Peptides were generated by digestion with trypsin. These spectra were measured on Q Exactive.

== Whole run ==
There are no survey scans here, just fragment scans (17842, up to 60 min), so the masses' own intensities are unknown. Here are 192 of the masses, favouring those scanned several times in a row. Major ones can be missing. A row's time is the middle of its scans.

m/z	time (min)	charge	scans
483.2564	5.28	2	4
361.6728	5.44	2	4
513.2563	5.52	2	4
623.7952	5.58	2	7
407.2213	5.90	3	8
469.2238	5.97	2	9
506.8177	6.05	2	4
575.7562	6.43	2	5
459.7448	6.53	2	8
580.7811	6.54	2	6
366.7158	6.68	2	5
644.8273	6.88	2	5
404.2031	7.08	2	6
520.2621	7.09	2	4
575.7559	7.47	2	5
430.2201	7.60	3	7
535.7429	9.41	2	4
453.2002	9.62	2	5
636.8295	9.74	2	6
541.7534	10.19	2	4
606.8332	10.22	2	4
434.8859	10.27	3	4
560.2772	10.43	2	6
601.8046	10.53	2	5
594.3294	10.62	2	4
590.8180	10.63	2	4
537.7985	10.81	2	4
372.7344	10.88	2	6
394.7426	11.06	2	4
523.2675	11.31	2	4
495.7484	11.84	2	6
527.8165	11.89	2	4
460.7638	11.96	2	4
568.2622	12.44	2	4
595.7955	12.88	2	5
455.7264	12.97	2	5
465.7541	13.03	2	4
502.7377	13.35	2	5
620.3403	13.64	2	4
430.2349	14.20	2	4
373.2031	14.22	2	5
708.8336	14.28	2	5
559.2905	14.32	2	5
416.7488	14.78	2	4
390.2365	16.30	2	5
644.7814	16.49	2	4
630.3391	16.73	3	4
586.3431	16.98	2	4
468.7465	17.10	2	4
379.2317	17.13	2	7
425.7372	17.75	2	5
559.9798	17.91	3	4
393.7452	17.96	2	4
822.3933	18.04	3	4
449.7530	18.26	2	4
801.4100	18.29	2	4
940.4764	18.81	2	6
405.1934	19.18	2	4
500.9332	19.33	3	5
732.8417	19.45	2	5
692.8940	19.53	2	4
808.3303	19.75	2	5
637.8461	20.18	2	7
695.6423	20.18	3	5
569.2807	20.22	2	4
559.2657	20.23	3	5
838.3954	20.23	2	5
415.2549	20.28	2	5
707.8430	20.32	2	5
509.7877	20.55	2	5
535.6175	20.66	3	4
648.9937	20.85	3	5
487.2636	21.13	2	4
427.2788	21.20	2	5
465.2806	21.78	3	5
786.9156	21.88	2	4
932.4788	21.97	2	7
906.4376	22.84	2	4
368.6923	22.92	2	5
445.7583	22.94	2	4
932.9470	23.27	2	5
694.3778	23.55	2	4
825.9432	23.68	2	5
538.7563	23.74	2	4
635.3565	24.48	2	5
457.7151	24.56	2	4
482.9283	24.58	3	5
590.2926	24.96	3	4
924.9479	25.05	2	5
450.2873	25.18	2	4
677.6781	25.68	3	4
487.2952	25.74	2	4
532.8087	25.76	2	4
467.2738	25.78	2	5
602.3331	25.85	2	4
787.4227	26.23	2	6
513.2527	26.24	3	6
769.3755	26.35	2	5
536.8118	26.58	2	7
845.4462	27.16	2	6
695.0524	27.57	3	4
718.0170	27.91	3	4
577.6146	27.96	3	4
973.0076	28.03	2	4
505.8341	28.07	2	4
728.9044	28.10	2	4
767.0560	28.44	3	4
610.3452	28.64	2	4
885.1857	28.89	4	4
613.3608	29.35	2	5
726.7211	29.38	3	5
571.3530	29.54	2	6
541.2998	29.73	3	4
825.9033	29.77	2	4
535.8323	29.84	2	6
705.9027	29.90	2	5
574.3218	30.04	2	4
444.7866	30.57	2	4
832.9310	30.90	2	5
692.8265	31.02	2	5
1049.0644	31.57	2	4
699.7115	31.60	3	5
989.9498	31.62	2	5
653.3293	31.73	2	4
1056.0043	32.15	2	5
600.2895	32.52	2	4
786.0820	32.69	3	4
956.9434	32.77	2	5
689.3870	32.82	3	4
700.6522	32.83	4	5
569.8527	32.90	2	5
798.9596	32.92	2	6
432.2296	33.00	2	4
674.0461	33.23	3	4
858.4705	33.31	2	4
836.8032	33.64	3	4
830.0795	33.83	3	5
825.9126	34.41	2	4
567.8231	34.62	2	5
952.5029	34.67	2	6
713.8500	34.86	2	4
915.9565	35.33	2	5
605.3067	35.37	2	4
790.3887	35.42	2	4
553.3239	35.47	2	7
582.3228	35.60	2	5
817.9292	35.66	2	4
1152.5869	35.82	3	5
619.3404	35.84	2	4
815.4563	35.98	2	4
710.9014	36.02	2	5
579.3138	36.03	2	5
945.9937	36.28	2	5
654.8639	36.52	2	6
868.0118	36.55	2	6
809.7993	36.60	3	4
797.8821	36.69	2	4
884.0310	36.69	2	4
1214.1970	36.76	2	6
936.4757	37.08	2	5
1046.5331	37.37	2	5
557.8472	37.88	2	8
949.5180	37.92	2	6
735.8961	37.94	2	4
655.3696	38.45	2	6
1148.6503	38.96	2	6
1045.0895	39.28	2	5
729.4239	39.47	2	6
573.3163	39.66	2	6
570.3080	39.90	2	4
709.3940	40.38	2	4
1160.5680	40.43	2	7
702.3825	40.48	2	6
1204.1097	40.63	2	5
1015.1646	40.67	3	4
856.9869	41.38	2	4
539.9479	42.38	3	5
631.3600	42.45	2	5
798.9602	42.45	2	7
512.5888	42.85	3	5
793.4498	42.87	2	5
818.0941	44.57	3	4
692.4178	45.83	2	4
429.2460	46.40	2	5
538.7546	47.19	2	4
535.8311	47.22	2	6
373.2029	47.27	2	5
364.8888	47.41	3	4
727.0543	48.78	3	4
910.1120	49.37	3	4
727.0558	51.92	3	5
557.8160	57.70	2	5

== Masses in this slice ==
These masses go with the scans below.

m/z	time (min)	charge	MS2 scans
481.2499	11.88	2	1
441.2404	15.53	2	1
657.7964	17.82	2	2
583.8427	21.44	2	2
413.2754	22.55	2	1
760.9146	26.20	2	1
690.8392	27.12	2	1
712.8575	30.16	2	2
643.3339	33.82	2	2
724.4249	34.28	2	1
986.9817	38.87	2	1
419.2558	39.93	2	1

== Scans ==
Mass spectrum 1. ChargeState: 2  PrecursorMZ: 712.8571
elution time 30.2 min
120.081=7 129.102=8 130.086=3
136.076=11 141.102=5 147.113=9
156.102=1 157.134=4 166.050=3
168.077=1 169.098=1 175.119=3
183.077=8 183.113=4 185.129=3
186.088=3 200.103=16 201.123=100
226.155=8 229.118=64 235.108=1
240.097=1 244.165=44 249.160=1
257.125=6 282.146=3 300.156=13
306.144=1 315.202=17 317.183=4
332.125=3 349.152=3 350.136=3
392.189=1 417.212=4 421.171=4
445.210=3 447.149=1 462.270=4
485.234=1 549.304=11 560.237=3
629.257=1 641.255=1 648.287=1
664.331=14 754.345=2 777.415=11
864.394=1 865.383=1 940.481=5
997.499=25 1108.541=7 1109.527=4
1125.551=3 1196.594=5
Proposed sequence: EVAQGYIDSFAPK
Confidence: 99%
Ion assignments: 120.08 immonium F, 129.10 y1-H2O, 130.09 y1-NH3, 136.08 immonium Y, 141.10 internal AP-CO, 147.11 y1, 169.10 internal AP, 186.09 internal QG, 200.10 internal AQ, 201.12 a2, 226.16 y2-H2O, 229.12 b2, 235.11 internal SF, 244.17 y2, 257.13 internal AQG, 282.15 b3-H2O, 300.16 b3, 306.14 internal SFA, 315.20 y3, 332.13 internal DSF-H2O, 349.15 internal QGY, 350.14 internal DSF, 421.17 internal DSFA, 462.27 y4, 485.23 b5, 549.30 y5, 664.33 y6, 777.42 y7, 940.48 y8, 997.50 y9, 1125.55 y10, 1196.59 y11

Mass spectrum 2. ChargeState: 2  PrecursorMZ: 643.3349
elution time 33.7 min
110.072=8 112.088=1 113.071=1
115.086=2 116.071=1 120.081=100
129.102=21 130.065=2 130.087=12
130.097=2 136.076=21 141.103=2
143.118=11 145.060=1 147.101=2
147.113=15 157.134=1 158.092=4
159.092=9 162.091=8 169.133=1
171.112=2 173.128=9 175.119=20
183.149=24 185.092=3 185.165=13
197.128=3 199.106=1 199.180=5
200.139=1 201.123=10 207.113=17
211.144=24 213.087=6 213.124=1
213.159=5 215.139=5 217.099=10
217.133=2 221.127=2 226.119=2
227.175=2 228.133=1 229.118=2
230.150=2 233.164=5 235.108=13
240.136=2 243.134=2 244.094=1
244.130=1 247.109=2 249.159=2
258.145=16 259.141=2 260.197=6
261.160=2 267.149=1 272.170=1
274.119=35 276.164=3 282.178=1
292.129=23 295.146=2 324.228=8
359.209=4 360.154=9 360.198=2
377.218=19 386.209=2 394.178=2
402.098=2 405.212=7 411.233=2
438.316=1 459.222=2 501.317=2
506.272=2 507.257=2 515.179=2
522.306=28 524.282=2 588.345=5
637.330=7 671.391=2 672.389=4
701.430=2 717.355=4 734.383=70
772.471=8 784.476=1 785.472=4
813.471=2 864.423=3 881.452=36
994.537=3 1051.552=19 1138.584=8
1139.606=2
Proposed sequence: FSGLFPDFVTR
Confidence: 99%
Ion assignments: 112.09 immonium R-NH3, 120.08 immonium F, 143.12 internal GL-CO, 145.06 internal SG, 158.09 y1-NH3, 171.11 internal GL, 173.13 internal VT-CO, 175.12 y1, 185.09 internal PD-CO, 201.12 internal VT, 207.11 a2, 213.09 internal PD, 217.10 b2-H2O, 233.16 internal LF-CO, 235.11 b2, 240.14 internal SGL-H2O, 258.15 internal SGL, 259.14 y2-NH3, 261.16 internal LF, 274.12 b3-H2O, 276.16 y2, 292.13 b3, 360.15 internal FPD, 377.22 a4, 405.21 b4, 459.22 internal PDFV, 522.31 y4, 637.33 y5, 717.36 y6-NH3, 734.38 y6, 864.42 y7-NH3, 881.45 y7, 994.54 y8, 1051.55 y9, 1138.58 y10

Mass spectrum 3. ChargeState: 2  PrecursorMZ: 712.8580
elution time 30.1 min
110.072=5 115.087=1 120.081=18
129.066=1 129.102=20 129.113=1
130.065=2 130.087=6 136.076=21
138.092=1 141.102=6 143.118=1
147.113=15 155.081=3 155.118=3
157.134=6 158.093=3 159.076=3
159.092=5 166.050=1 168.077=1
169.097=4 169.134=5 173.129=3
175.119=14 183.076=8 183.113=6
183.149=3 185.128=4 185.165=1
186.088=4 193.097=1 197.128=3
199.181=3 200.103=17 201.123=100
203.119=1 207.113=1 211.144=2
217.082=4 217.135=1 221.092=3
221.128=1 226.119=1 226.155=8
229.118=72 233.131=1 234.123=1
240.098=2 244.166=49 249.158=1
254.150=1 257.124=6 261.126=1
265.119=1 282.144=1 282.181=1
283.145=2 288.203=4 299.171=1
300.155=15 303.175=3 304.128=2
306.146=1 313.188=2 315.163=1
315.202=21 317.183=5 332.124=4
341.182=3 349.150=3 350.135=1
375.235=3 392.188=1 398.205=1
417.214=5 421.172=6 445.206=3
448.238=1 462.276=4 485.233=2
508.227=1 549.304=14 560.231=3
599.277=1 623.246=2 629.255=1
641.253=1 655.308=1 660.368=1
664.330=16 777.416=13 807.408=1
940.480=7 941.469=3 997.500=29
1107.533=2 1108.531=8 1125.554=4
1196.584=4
Same precursor as scan 1 and at about the same time. Shared peaks include scan 1's y4, y5, y6, y7, y8, y9, y10 and y11.
Proposed sequence: EVAQGYIDSFAPK
Confidence: 99%
Ion assignments: 120.08 immonium F, 129.10 y1-H2O, 130.09 y1-NH3, 136.08 immonium Y, 141.10 internal AP-CO, 147.11 y1, 158.09 internal QG-CO, 169.10 internal AP, 186.09 internal QG, 193.10 internal GY-CO, 200.10 internal AQ, 201.12 a2, 221.09 internal GY, 226.16 y2-H2O, 229.12 b2, 244.17 y2, 257.12 internal AQG, 282.14 b3-H2O, 299.17 internal VAQ, 300.16 b3, 306.15 internal SFA, 315.20 y3, 332.12 internal DSF-H2O, 349.15 internal QGY, 350.14 internal DSF, 421.17 internal DSFA, 462.28 y4, 485.23 b5, 549.30 y5, 664.33 y6, 777.42 y7, 940.48 y8, 997.50 y9, 1108.53 y10-NH3, 1125.55 y10, 1196.58 y11

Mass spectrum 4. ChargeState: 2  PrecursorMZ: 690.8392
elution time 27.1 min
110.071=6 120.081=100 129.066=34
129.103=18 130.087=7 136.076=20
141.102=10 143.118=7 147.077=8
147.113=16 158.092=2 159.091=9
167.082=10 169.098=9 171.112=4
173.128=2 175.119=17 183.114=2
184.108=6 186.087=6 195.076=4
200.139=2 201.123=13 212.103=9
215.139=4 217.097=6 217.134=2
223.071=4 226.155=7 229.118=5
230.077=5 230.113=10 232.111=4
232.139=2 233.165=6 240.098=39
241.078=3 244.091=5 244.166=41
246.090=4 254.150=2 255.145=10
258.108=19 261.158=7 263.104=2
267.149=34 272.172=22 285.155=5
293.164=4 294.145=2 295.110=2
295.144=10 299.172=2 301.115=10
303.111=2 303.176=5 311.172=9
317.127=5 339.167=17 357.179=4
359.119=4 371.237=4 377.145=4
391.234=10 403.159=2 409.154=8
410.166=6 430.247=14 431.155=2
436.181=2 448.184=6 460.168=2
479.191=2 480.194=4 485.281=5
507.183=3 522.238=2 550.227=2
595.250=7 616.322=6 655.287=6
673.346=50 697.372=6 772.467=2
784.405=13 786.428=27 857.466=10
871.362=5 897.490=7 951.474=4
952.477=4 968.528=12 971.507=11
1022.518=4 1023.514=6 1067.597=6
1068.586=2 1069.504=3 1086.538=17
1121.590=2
Proposed sequence: FFDNAIGMNVPR
Confidence: 99%
Ion assignments: 120.08 immonium F, 158.09 y1-NH3, 175.12 y1, 255.15 y2-NH3, 267.15 a2, 272.17 y2, 295.14 b2, 299.17 internal NAI, 301.12 internal DNA, 303.11 internal GMN, 311.17 internal NVP, 371.24 y3, 377.15 internal FDN, 410.17 b3, 448.18 internal FDNA, 485.28 y4, 507.18 b4-NH3, 595.25 b5, 616.32 y5, 673.35 y6, 786.43 y7, 857.47 y8, 971.51 y9, 1069.50 y10-NH3, 1086.54 y10
Another precursor seems to contribute: QMGLTDQDIVALSGGHTLGR (3+), giving 232.14 y2, 317.13 b3, 697.37 y7, 784.41 y8, 897.49 y9, 968.53 y10, 1067.60 y11

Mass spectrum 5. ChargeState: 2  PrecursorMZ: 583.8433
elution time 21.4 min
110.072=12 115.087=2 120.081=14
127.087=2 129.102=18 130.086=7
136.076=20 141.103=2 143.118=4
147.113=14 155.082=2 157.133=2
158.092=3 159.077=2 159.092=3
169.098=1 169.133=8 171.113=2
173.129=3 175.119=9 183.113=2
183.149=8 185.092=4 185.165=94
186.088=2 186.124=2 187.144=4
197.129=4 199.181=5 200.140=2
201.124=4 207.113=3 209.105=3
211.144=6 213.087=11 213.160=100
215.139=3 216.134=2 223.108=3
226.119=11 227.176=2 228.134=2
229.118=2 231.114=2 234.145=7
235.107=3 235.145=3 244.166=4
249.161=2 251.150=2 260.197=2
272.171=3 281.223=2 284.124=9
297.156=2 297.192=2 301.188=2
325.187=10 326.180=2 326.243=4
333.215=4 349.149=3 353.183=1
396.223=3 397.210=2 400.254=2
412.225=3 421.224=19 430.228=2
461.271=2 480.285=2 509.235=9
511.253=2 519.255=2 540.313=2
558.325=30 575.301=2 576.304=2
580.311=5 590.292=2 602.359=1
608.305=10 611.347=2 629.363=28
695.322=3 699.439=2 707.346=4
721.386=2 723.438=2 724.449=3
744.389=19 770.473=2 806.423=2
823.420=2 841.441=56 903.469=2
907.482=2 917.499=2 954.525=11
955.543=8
Proposed sequence: LVLPDAPQVSK
Confidence: 99%
Ion assignments: 129.10 y1-H2O, 130.09 y1-NH3, 141.10 internal AP-CO, 147.11 y1, 169.10 internal AP, 183.15 internal LP-CO, 185.09 internal PD-CO, 185.17 a2, 200.14 internal QV-CO, 211.14 internal LP, 213.09 internal PD, 213.16 b2, 216.13 y2-H2O, 226.12 internal PQ, 228.13 internal QV, 234.15 y2, 284.12 internal PDA, 297.16 internal APQ, 325.19 internal PQV, 326.24 b3, 333.22 y3, 396.22 internal APQV, 397.21 internal LPDA, 421.22 y8++, 461.27 y4, 509.24 internal PDAPQ, 540.31 y5-H2O, 558.33 y5, 608.31 internal PDAPQV, 611.35 y6-H2O, 629.36 y6, 744.39 y7, 841.44 y8, 954.53 y9

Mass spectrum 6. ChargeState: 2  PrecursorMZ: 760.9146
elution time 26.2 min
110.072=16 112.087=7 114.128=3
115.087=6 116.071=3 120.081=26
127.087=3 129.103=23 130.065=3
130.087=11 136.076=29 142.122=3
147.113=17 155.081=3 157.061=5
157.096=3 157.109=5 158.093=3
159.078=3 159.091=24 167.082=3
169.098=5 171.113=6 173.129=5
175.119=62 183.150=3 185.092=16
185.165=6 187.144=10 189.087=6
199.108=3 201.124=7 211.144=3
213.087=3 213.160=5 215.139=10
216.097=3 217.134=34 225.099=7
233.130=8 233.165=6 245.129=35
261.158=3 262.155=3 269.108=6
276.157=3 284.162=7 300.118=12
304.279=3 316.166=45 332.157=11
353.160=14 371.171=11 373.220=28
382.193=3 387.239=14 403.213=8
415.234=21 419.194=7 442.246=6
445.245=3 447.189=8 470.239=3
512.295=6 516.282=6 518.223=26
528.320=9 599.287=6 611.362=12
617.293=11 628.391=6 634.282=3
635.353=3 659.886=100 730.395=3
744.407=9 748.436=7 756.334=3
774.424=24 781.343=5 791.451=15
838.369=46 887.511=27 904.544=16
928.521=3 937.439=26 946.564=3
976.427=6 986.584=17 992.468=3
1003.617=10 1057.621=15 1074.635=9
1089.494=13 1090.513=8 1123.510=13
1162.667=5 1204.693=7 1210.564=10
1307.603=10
Proposed sequence: SDPFAVLYVRPTR
Confidence: 99%
Ion assignments: 112.09 immonium R-NH3, 120.08 immonium F, 136.08 immonium Y, 157.11 y1-H2O, 158.09 y1-NH3, 171.11 internal AV, 175.12 y1, 185.09 internal DP-CO, 185.17 internal VL-CO, 199.11 internal PT, 213.09 internal DP, 213.16 internal VL, 217.13 internal PF-CO, 245.13 internal PF, 300.12 b3, 316.17 internal PFA, 373.22 y3, 415.23 internal PFAV, 419.19 a4, 447.19 b4, 512.30 y4-NH3, 518.22 b5, 528.32 internal PFAVL, 599.29 b6-H2O, 611.36 y10++, 617.29 b6, 628.39 y5, 659.89 y11++, 774.42 y6-NH3, 791.45 y6, 887.51 y7-NH3, 904.54 y7, 986.58 y8-NH3, 1003.62 y8, 1057.62 y9-NH3, 1074.64 y9, 1204.69 y10-NH3

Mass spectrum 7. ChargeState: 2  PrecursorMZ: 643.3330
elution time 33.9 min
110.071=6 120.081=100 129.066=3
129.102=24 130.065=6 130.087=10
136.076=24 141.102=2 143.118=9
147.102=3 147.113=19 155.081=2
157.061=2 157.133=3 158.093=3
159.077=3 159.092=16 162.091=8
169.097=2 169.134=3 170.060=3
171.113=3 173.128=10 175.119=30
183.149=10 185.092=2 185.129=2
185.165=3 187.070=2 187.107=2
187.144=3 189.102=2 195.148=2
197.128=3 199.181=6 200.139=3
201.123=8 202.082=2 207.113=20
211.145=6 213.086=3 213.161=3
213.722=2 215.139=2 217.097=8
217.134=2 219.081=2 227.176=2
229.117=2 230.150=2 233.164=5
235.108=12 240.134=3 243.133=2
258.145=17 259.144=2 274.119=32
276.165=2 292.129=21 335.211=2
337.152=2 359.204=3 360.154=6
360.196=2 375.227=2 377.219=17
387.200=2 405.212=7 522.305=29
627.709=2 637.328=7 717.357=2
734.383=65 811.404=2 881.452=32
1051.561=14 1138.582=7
The same precursor as scan 2 and at about the same time. The peaks in common include that scan's y1, y2, y4, y5, y6, y7, y9 and y10.
Proposed sequence: FSGLFPDFVTR
Confidence: 99%
Ion assignments: 120.08 immonium F, 143.12 internal GL-CO, 158.09 y1-NH3, 171.11 internal GL, 173.13 internal VT-CO, 175.12 y1, 185.09 internal PD-CO, 201.12 internal VT, 207.11 a2, 213.09 internal PD, 217.10 b2-H2O, 235.11 b2, 240.13 internal SGL-H2O, 258.15 internal SGL, 259.14 y2-NH3, 274.12 b3-H2O, 276.17 y2, 292.13 b3, 360.15 internal FPD, 377.22 a4, 387.20 b4-H2O, 405.21 b4, 522.31 y4, 637.33 y5, 717.36 y6-NH3, 734.38 y6, 881.45 y7, 1051.56 y9, 1138.58 y10

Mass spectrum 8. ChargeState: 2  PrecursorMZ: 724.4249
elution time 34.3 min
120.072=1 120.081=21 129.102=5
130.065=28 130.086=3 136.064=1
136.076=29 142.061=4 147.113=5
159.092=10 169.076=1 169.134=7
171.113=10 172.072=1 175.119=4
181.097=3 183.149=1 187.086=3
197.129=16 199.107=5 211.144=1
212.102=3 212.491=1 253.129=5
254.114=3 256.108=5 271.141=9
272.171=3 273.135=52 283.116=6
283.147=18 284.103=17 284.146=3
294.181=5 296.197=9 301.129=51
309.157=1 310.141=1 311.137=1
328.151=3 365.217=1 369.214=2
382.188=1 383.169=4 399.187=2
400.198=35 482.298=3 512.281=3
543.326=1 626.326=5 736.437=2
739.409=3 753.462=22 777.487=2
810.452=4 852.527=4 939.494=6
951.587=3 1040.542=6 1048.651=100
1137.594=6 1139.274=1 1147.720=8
Proposed sequence: NWVPVVPLSALPR
Confidence: 99%
Ion assignments: 159.09 immonium W, 169.13 internal VP-CO, 175.12 y1, 183.15 internal PL-CO, 197.13 internal VP, 211.14 internal PL, 272.17 y2, 273.14 a2, 283.12 b2-H2O, 284.10 b2-NH3, 296.20 internal VPV, 301.13 b2, 369.21 internal PLSA, 382.19 b3-H2O, 383.17 b3-NH3, 400.20 b3, 482.30 internal PLSAL, 543.33 y5, 736.44 y7-NH3, 753.46 y7, 852.53 y8, 1048.65 y10, 1147.72 y11

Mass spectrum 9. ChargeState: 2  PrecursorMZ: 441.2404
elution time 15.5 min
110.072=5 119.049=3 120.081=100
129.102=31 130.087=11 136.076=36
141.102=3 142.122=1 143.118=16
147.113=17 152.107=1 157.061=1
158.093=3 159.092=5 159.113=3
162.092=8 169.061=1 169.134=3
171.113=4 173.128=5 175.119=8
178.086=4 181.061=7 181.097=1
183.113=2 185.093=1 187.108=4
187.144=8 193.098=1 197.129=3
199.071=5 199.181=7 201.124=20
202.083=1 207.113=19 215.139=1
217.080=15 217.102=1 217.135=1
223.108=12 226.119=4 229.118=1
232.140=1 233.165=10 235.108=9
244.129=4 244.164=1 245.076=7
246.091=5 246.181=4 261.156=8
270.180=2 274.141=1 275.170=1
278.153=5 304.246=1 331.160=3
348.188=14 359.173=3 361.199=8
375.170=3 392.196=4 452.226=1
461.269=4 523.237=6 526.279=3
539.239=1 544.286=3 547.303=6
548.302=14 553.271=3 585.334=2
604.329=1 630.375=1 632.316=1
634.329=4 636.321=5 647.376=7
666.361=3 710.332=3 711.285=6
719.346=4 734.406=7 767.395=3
Proposed sequence: FSVSISNK
Confidence: 99%
Ion assignments: 120.08 immonium F, 129.10 y1-H2O, 130.09 y1-NH3, 147.11 y1, 207.11 a2, 235.11 b2, 244.13 y2-NH3, 261.16 y2, 274.14 internal SVS, 331.16 y3-NH3, 348.19 y3, 461.27 y4, 548.30 y5, 647.38 y6, 734.41 y7

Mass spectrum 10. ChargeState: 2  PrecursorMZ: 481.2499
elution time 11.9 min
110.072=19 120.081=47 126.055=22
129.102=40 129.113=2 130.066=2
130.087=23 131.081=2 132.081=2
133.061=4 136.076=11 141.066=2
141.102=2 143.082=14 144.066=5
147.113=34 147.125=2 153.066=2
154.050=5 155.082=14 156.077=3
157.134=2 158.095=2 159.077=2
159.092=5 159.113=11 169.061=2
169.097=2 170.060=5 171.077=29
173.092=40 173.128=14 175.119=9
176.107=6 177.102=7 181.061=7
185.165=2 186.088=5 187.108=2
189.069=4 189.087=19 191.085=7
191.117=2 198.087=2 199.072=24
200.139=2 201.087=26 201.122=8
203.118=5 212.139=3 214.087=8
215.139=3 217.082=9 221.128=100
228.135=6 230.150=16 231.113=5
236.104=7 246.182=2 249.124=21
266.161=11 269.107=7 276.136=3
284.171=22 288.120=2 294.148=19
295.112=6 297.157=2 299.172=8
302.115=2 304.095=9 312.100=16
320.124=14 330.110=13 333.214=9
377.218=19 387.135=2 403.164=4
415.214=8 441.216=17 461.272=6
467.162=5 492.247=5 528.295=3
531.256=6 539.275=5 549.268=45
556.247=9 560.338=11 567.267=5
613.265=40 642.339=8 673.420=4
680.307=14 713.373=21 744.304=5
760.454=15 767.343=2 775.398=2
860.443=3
Proposed sequence: TFANIMHK
Confidence: 99%
Ion assignments: 110.07 immonium H, 120.08 immonium F, 129.10 y1-H2O, 130.09 y1-NH3, 147.11 y1, 221.13 a2, 231.11 b2-H2O, 249.12 b2, 266.16 y2-H2O, 284.17 y2, 299.17 internal ANI, 415.21 y3, 528.30 y4, 642.34 y5, 713.37 y6, 860.44 y7

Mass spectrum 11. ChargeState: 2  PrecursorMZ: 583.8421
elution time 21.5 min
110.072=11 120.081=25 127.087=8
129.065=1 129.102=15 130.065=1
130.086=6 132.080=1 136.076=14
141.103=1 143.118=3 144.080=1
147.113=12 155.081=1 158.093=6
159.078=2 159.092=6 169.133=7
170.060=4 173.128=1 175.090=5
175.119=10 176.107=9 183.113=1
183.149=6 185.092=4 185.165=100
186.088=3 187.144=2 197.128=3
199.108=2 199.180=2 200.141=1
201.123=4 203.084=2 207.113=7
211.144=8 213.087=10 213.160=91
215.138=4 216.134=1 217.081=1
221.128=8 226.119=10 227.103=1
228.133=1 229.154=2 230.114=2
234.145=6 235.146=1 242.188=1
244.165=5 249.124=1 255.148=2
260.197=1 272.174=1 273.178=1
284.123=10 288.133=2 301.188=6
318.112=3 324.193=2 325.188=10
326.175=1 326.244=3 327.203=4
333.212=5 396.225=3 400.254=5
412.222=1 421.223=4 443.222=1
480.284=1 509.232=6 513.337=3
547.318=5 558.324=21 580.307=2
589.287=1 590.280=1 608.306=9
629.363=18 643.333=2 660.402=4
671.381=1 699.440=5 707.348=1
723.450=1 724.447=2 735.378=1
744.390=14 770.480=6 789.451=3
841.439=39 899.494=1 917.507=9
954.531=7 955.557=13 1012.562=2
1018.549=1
Same precursor as scan 5 and at about the same time. Shared peaks include scan 5's y2, y3, y5, y6, y7, y8, y8++ and y9.
Proposed sequence: LVLPDAPQVSK
Confidence: 99%
Ion assignments: 129.10 y1-H2O, 130.09 y1-NH3, 147.11 y1, 183.15 internal LP-CO, 185.09 internal PD-CO, 185.17 a2, 200.14 internal QV-CO, 211.14 internal LP, 213.09 internal PD, 213.16 b2, 216.13 y2-H2O, 226.12 internal PQ, 228.13 internal QV, 234.15 y2, 284.12 internal PDA, 325.19 internal PQV, 326.24 b3, 333.21 y3, 396.23 internal APQV, 412.22 y8-H2O++, 421.22 y8++, 509.23 internal PDAPQ, 558.32 y5, 608.31 internal PDAPQV, 629.36 y6, 744.39 y7, 841.44 y8, 954.53 y9

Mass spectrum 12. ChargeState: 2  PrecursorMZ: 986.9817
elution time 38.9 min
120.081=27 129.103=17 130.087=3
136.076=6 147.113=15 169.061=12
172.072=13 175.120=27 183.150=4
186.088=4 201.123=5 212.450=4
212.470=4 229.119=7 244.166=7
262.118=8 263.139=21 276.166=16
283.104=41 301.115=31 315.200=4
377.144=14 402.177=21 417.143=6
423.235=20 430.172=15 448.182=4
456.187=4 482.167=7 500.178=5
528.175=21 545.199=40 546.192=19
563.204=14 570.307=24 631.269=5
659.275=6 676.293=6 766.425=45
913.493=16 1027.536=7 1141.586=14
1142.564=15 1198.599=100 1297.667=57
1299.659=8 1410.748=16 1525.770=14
Proposed sequence: EGNFDIVGNNFPVFFTR
Confidence: 99%
Ion assignments: 120.08 immonium F, 169.06 b2-H2O, 172.07 internal GN, 175.12 y1, 201.12 internal DI-CO, 229.12 internal DI, 262.12 internal NF, 276.17 y2, 283.10 b3-H2O, 301.12 b3, 377.14 internal NFD, 423.24 y3, 430.17 b4-H2O, 448.18 b4, 545.20 b5-H2O, 563.20 b5, 570.31 y4, 676.29 b6, 766.43 y6, 913.49 y7, 1027.54 y8, 1141.59 y9, 1198.60 y10, 1297.67 y11, 1410.75 y12, 1525.77 y13

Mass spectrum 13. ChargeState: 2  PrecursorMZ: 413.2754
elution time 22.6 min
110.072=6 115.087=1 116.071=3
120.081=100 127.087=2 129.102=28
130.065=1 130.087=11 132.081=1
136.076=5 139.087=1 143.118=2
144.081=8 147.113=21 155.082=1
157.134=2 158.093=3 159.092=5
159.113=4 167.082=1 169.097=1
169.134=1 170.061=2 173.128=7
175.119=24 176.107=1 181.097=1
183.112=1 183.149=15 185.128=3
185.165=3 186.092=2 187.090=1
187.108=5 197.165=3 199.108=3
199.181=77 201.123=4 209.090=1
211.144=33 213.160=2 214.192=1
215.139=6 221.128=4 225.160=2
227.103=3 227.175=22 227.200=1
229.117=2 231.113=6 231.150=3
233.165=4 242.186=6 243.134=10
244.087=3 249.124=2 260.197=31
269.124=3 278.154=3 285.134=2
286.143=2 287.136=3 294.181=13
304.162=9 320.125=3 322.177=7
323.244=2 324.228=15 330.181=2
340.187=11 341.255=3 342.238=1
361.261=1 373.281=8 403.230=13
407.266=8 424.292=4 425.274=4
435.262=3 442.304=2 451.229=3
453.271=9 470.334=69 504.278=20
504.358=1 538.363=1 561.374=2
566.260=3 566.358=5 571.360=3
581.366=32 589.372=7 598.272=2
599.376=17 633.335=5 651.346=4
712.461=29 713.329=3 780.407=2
Proposed sequence: LLEPLLK
Confidence: 45%
Next best: ILEPILK 45%
Ion assignments under the best match: 129.10 y1-H2O, 130.09 y1-NH3, 147.11 y1, 199.18 a2, 227.18 b2, 260.20 y2, 322.18 internal LEP-H2O, 324.23 internal PLL, 340.19 internal LEP, 373.28 y3, 425.27 a4, 435.26 b4-H2O, 453.27 b4, 470.33 y4, 538.36 a5, 566.36 b5, 581.37 y5-H2O, 599.38 y5, 712.46 y6
Another precursor seems to contribute: KLVTFFTVER (3+), giving 175.12 y1, 242.19 b2, 304.16 y2, 341.26 b3, 403.23 y3, 442.30 b4, 504.28 y4, 589.37 b5, 651.35 y5

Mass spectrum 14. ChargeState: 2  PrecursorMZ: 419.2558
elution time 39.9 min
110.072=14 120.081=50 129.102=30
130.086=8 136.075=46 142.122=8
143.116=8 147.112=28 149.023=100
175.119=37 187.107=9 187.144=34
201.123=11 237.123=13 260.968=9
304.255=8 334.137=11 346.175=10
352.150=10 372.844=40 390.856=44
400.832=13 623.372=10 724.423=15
Proposed sequence: no confident match

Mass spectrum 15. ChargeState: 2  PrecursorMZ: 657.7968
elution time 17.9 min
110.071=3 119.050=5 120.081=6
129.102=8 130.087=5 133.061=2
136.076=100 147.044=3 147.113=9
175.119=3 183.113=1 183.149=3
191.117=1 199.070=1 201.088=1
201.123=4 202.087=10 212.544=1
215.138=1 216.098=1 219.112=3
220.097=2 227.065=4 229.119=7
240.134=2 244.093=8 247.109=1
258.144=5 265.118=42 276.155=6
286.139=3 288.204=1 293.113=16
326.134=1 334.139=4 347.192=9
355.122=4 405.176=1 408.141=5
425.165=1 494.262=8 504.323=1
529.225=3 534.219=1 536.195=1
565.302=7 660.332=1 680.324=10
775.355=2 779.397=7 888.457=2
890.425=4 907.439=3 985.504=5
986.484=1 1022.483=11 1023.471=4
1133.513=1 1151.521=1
Proposed sequence: unknown

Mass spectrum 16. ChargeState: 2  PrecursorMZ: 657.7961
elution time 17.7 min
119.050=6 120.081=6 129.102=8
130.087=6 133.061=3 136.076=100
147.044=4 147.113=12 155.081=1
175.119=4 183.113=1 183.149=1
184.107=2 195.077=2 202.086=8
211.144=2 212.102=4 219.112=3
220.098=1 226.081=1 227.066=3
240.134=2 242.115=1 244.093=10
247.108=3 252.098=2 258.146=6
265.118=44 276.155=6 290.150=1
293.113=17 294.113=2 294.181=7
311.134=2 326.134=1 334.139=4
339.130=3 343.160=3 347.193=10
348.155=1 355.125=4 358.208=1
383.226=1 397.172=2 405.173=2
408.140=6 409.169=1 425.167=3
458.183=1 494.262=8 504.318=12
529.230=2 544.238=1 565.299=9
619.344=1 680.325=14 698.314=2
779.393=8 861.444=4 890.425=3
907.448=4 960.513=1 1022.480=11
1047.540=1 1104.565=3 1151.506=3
Proposed sequence: unassigned

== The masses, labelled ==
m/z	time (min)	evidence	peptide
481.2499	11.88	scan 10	TFANIMHK
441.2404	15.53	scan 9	FSVSISNK
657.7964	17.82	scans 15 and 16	no label
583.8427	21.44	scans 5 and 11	LVLPDAPQVSK
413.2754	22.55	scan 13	LLEPLLK (I or L uncertain)
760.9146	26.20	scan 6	SDPFAVLYVRPTR
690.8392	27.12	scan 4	FFDNAIGMNVPR
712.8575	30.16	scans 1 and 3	EVAQGYIDSFAPK
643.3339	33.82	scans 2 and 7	FSGLFPDFVTR
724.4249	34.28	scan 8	NWVPVVPLSALPR
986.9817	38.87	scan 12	EGNFDIVGNNFPVFFTR
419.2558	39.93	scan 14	no label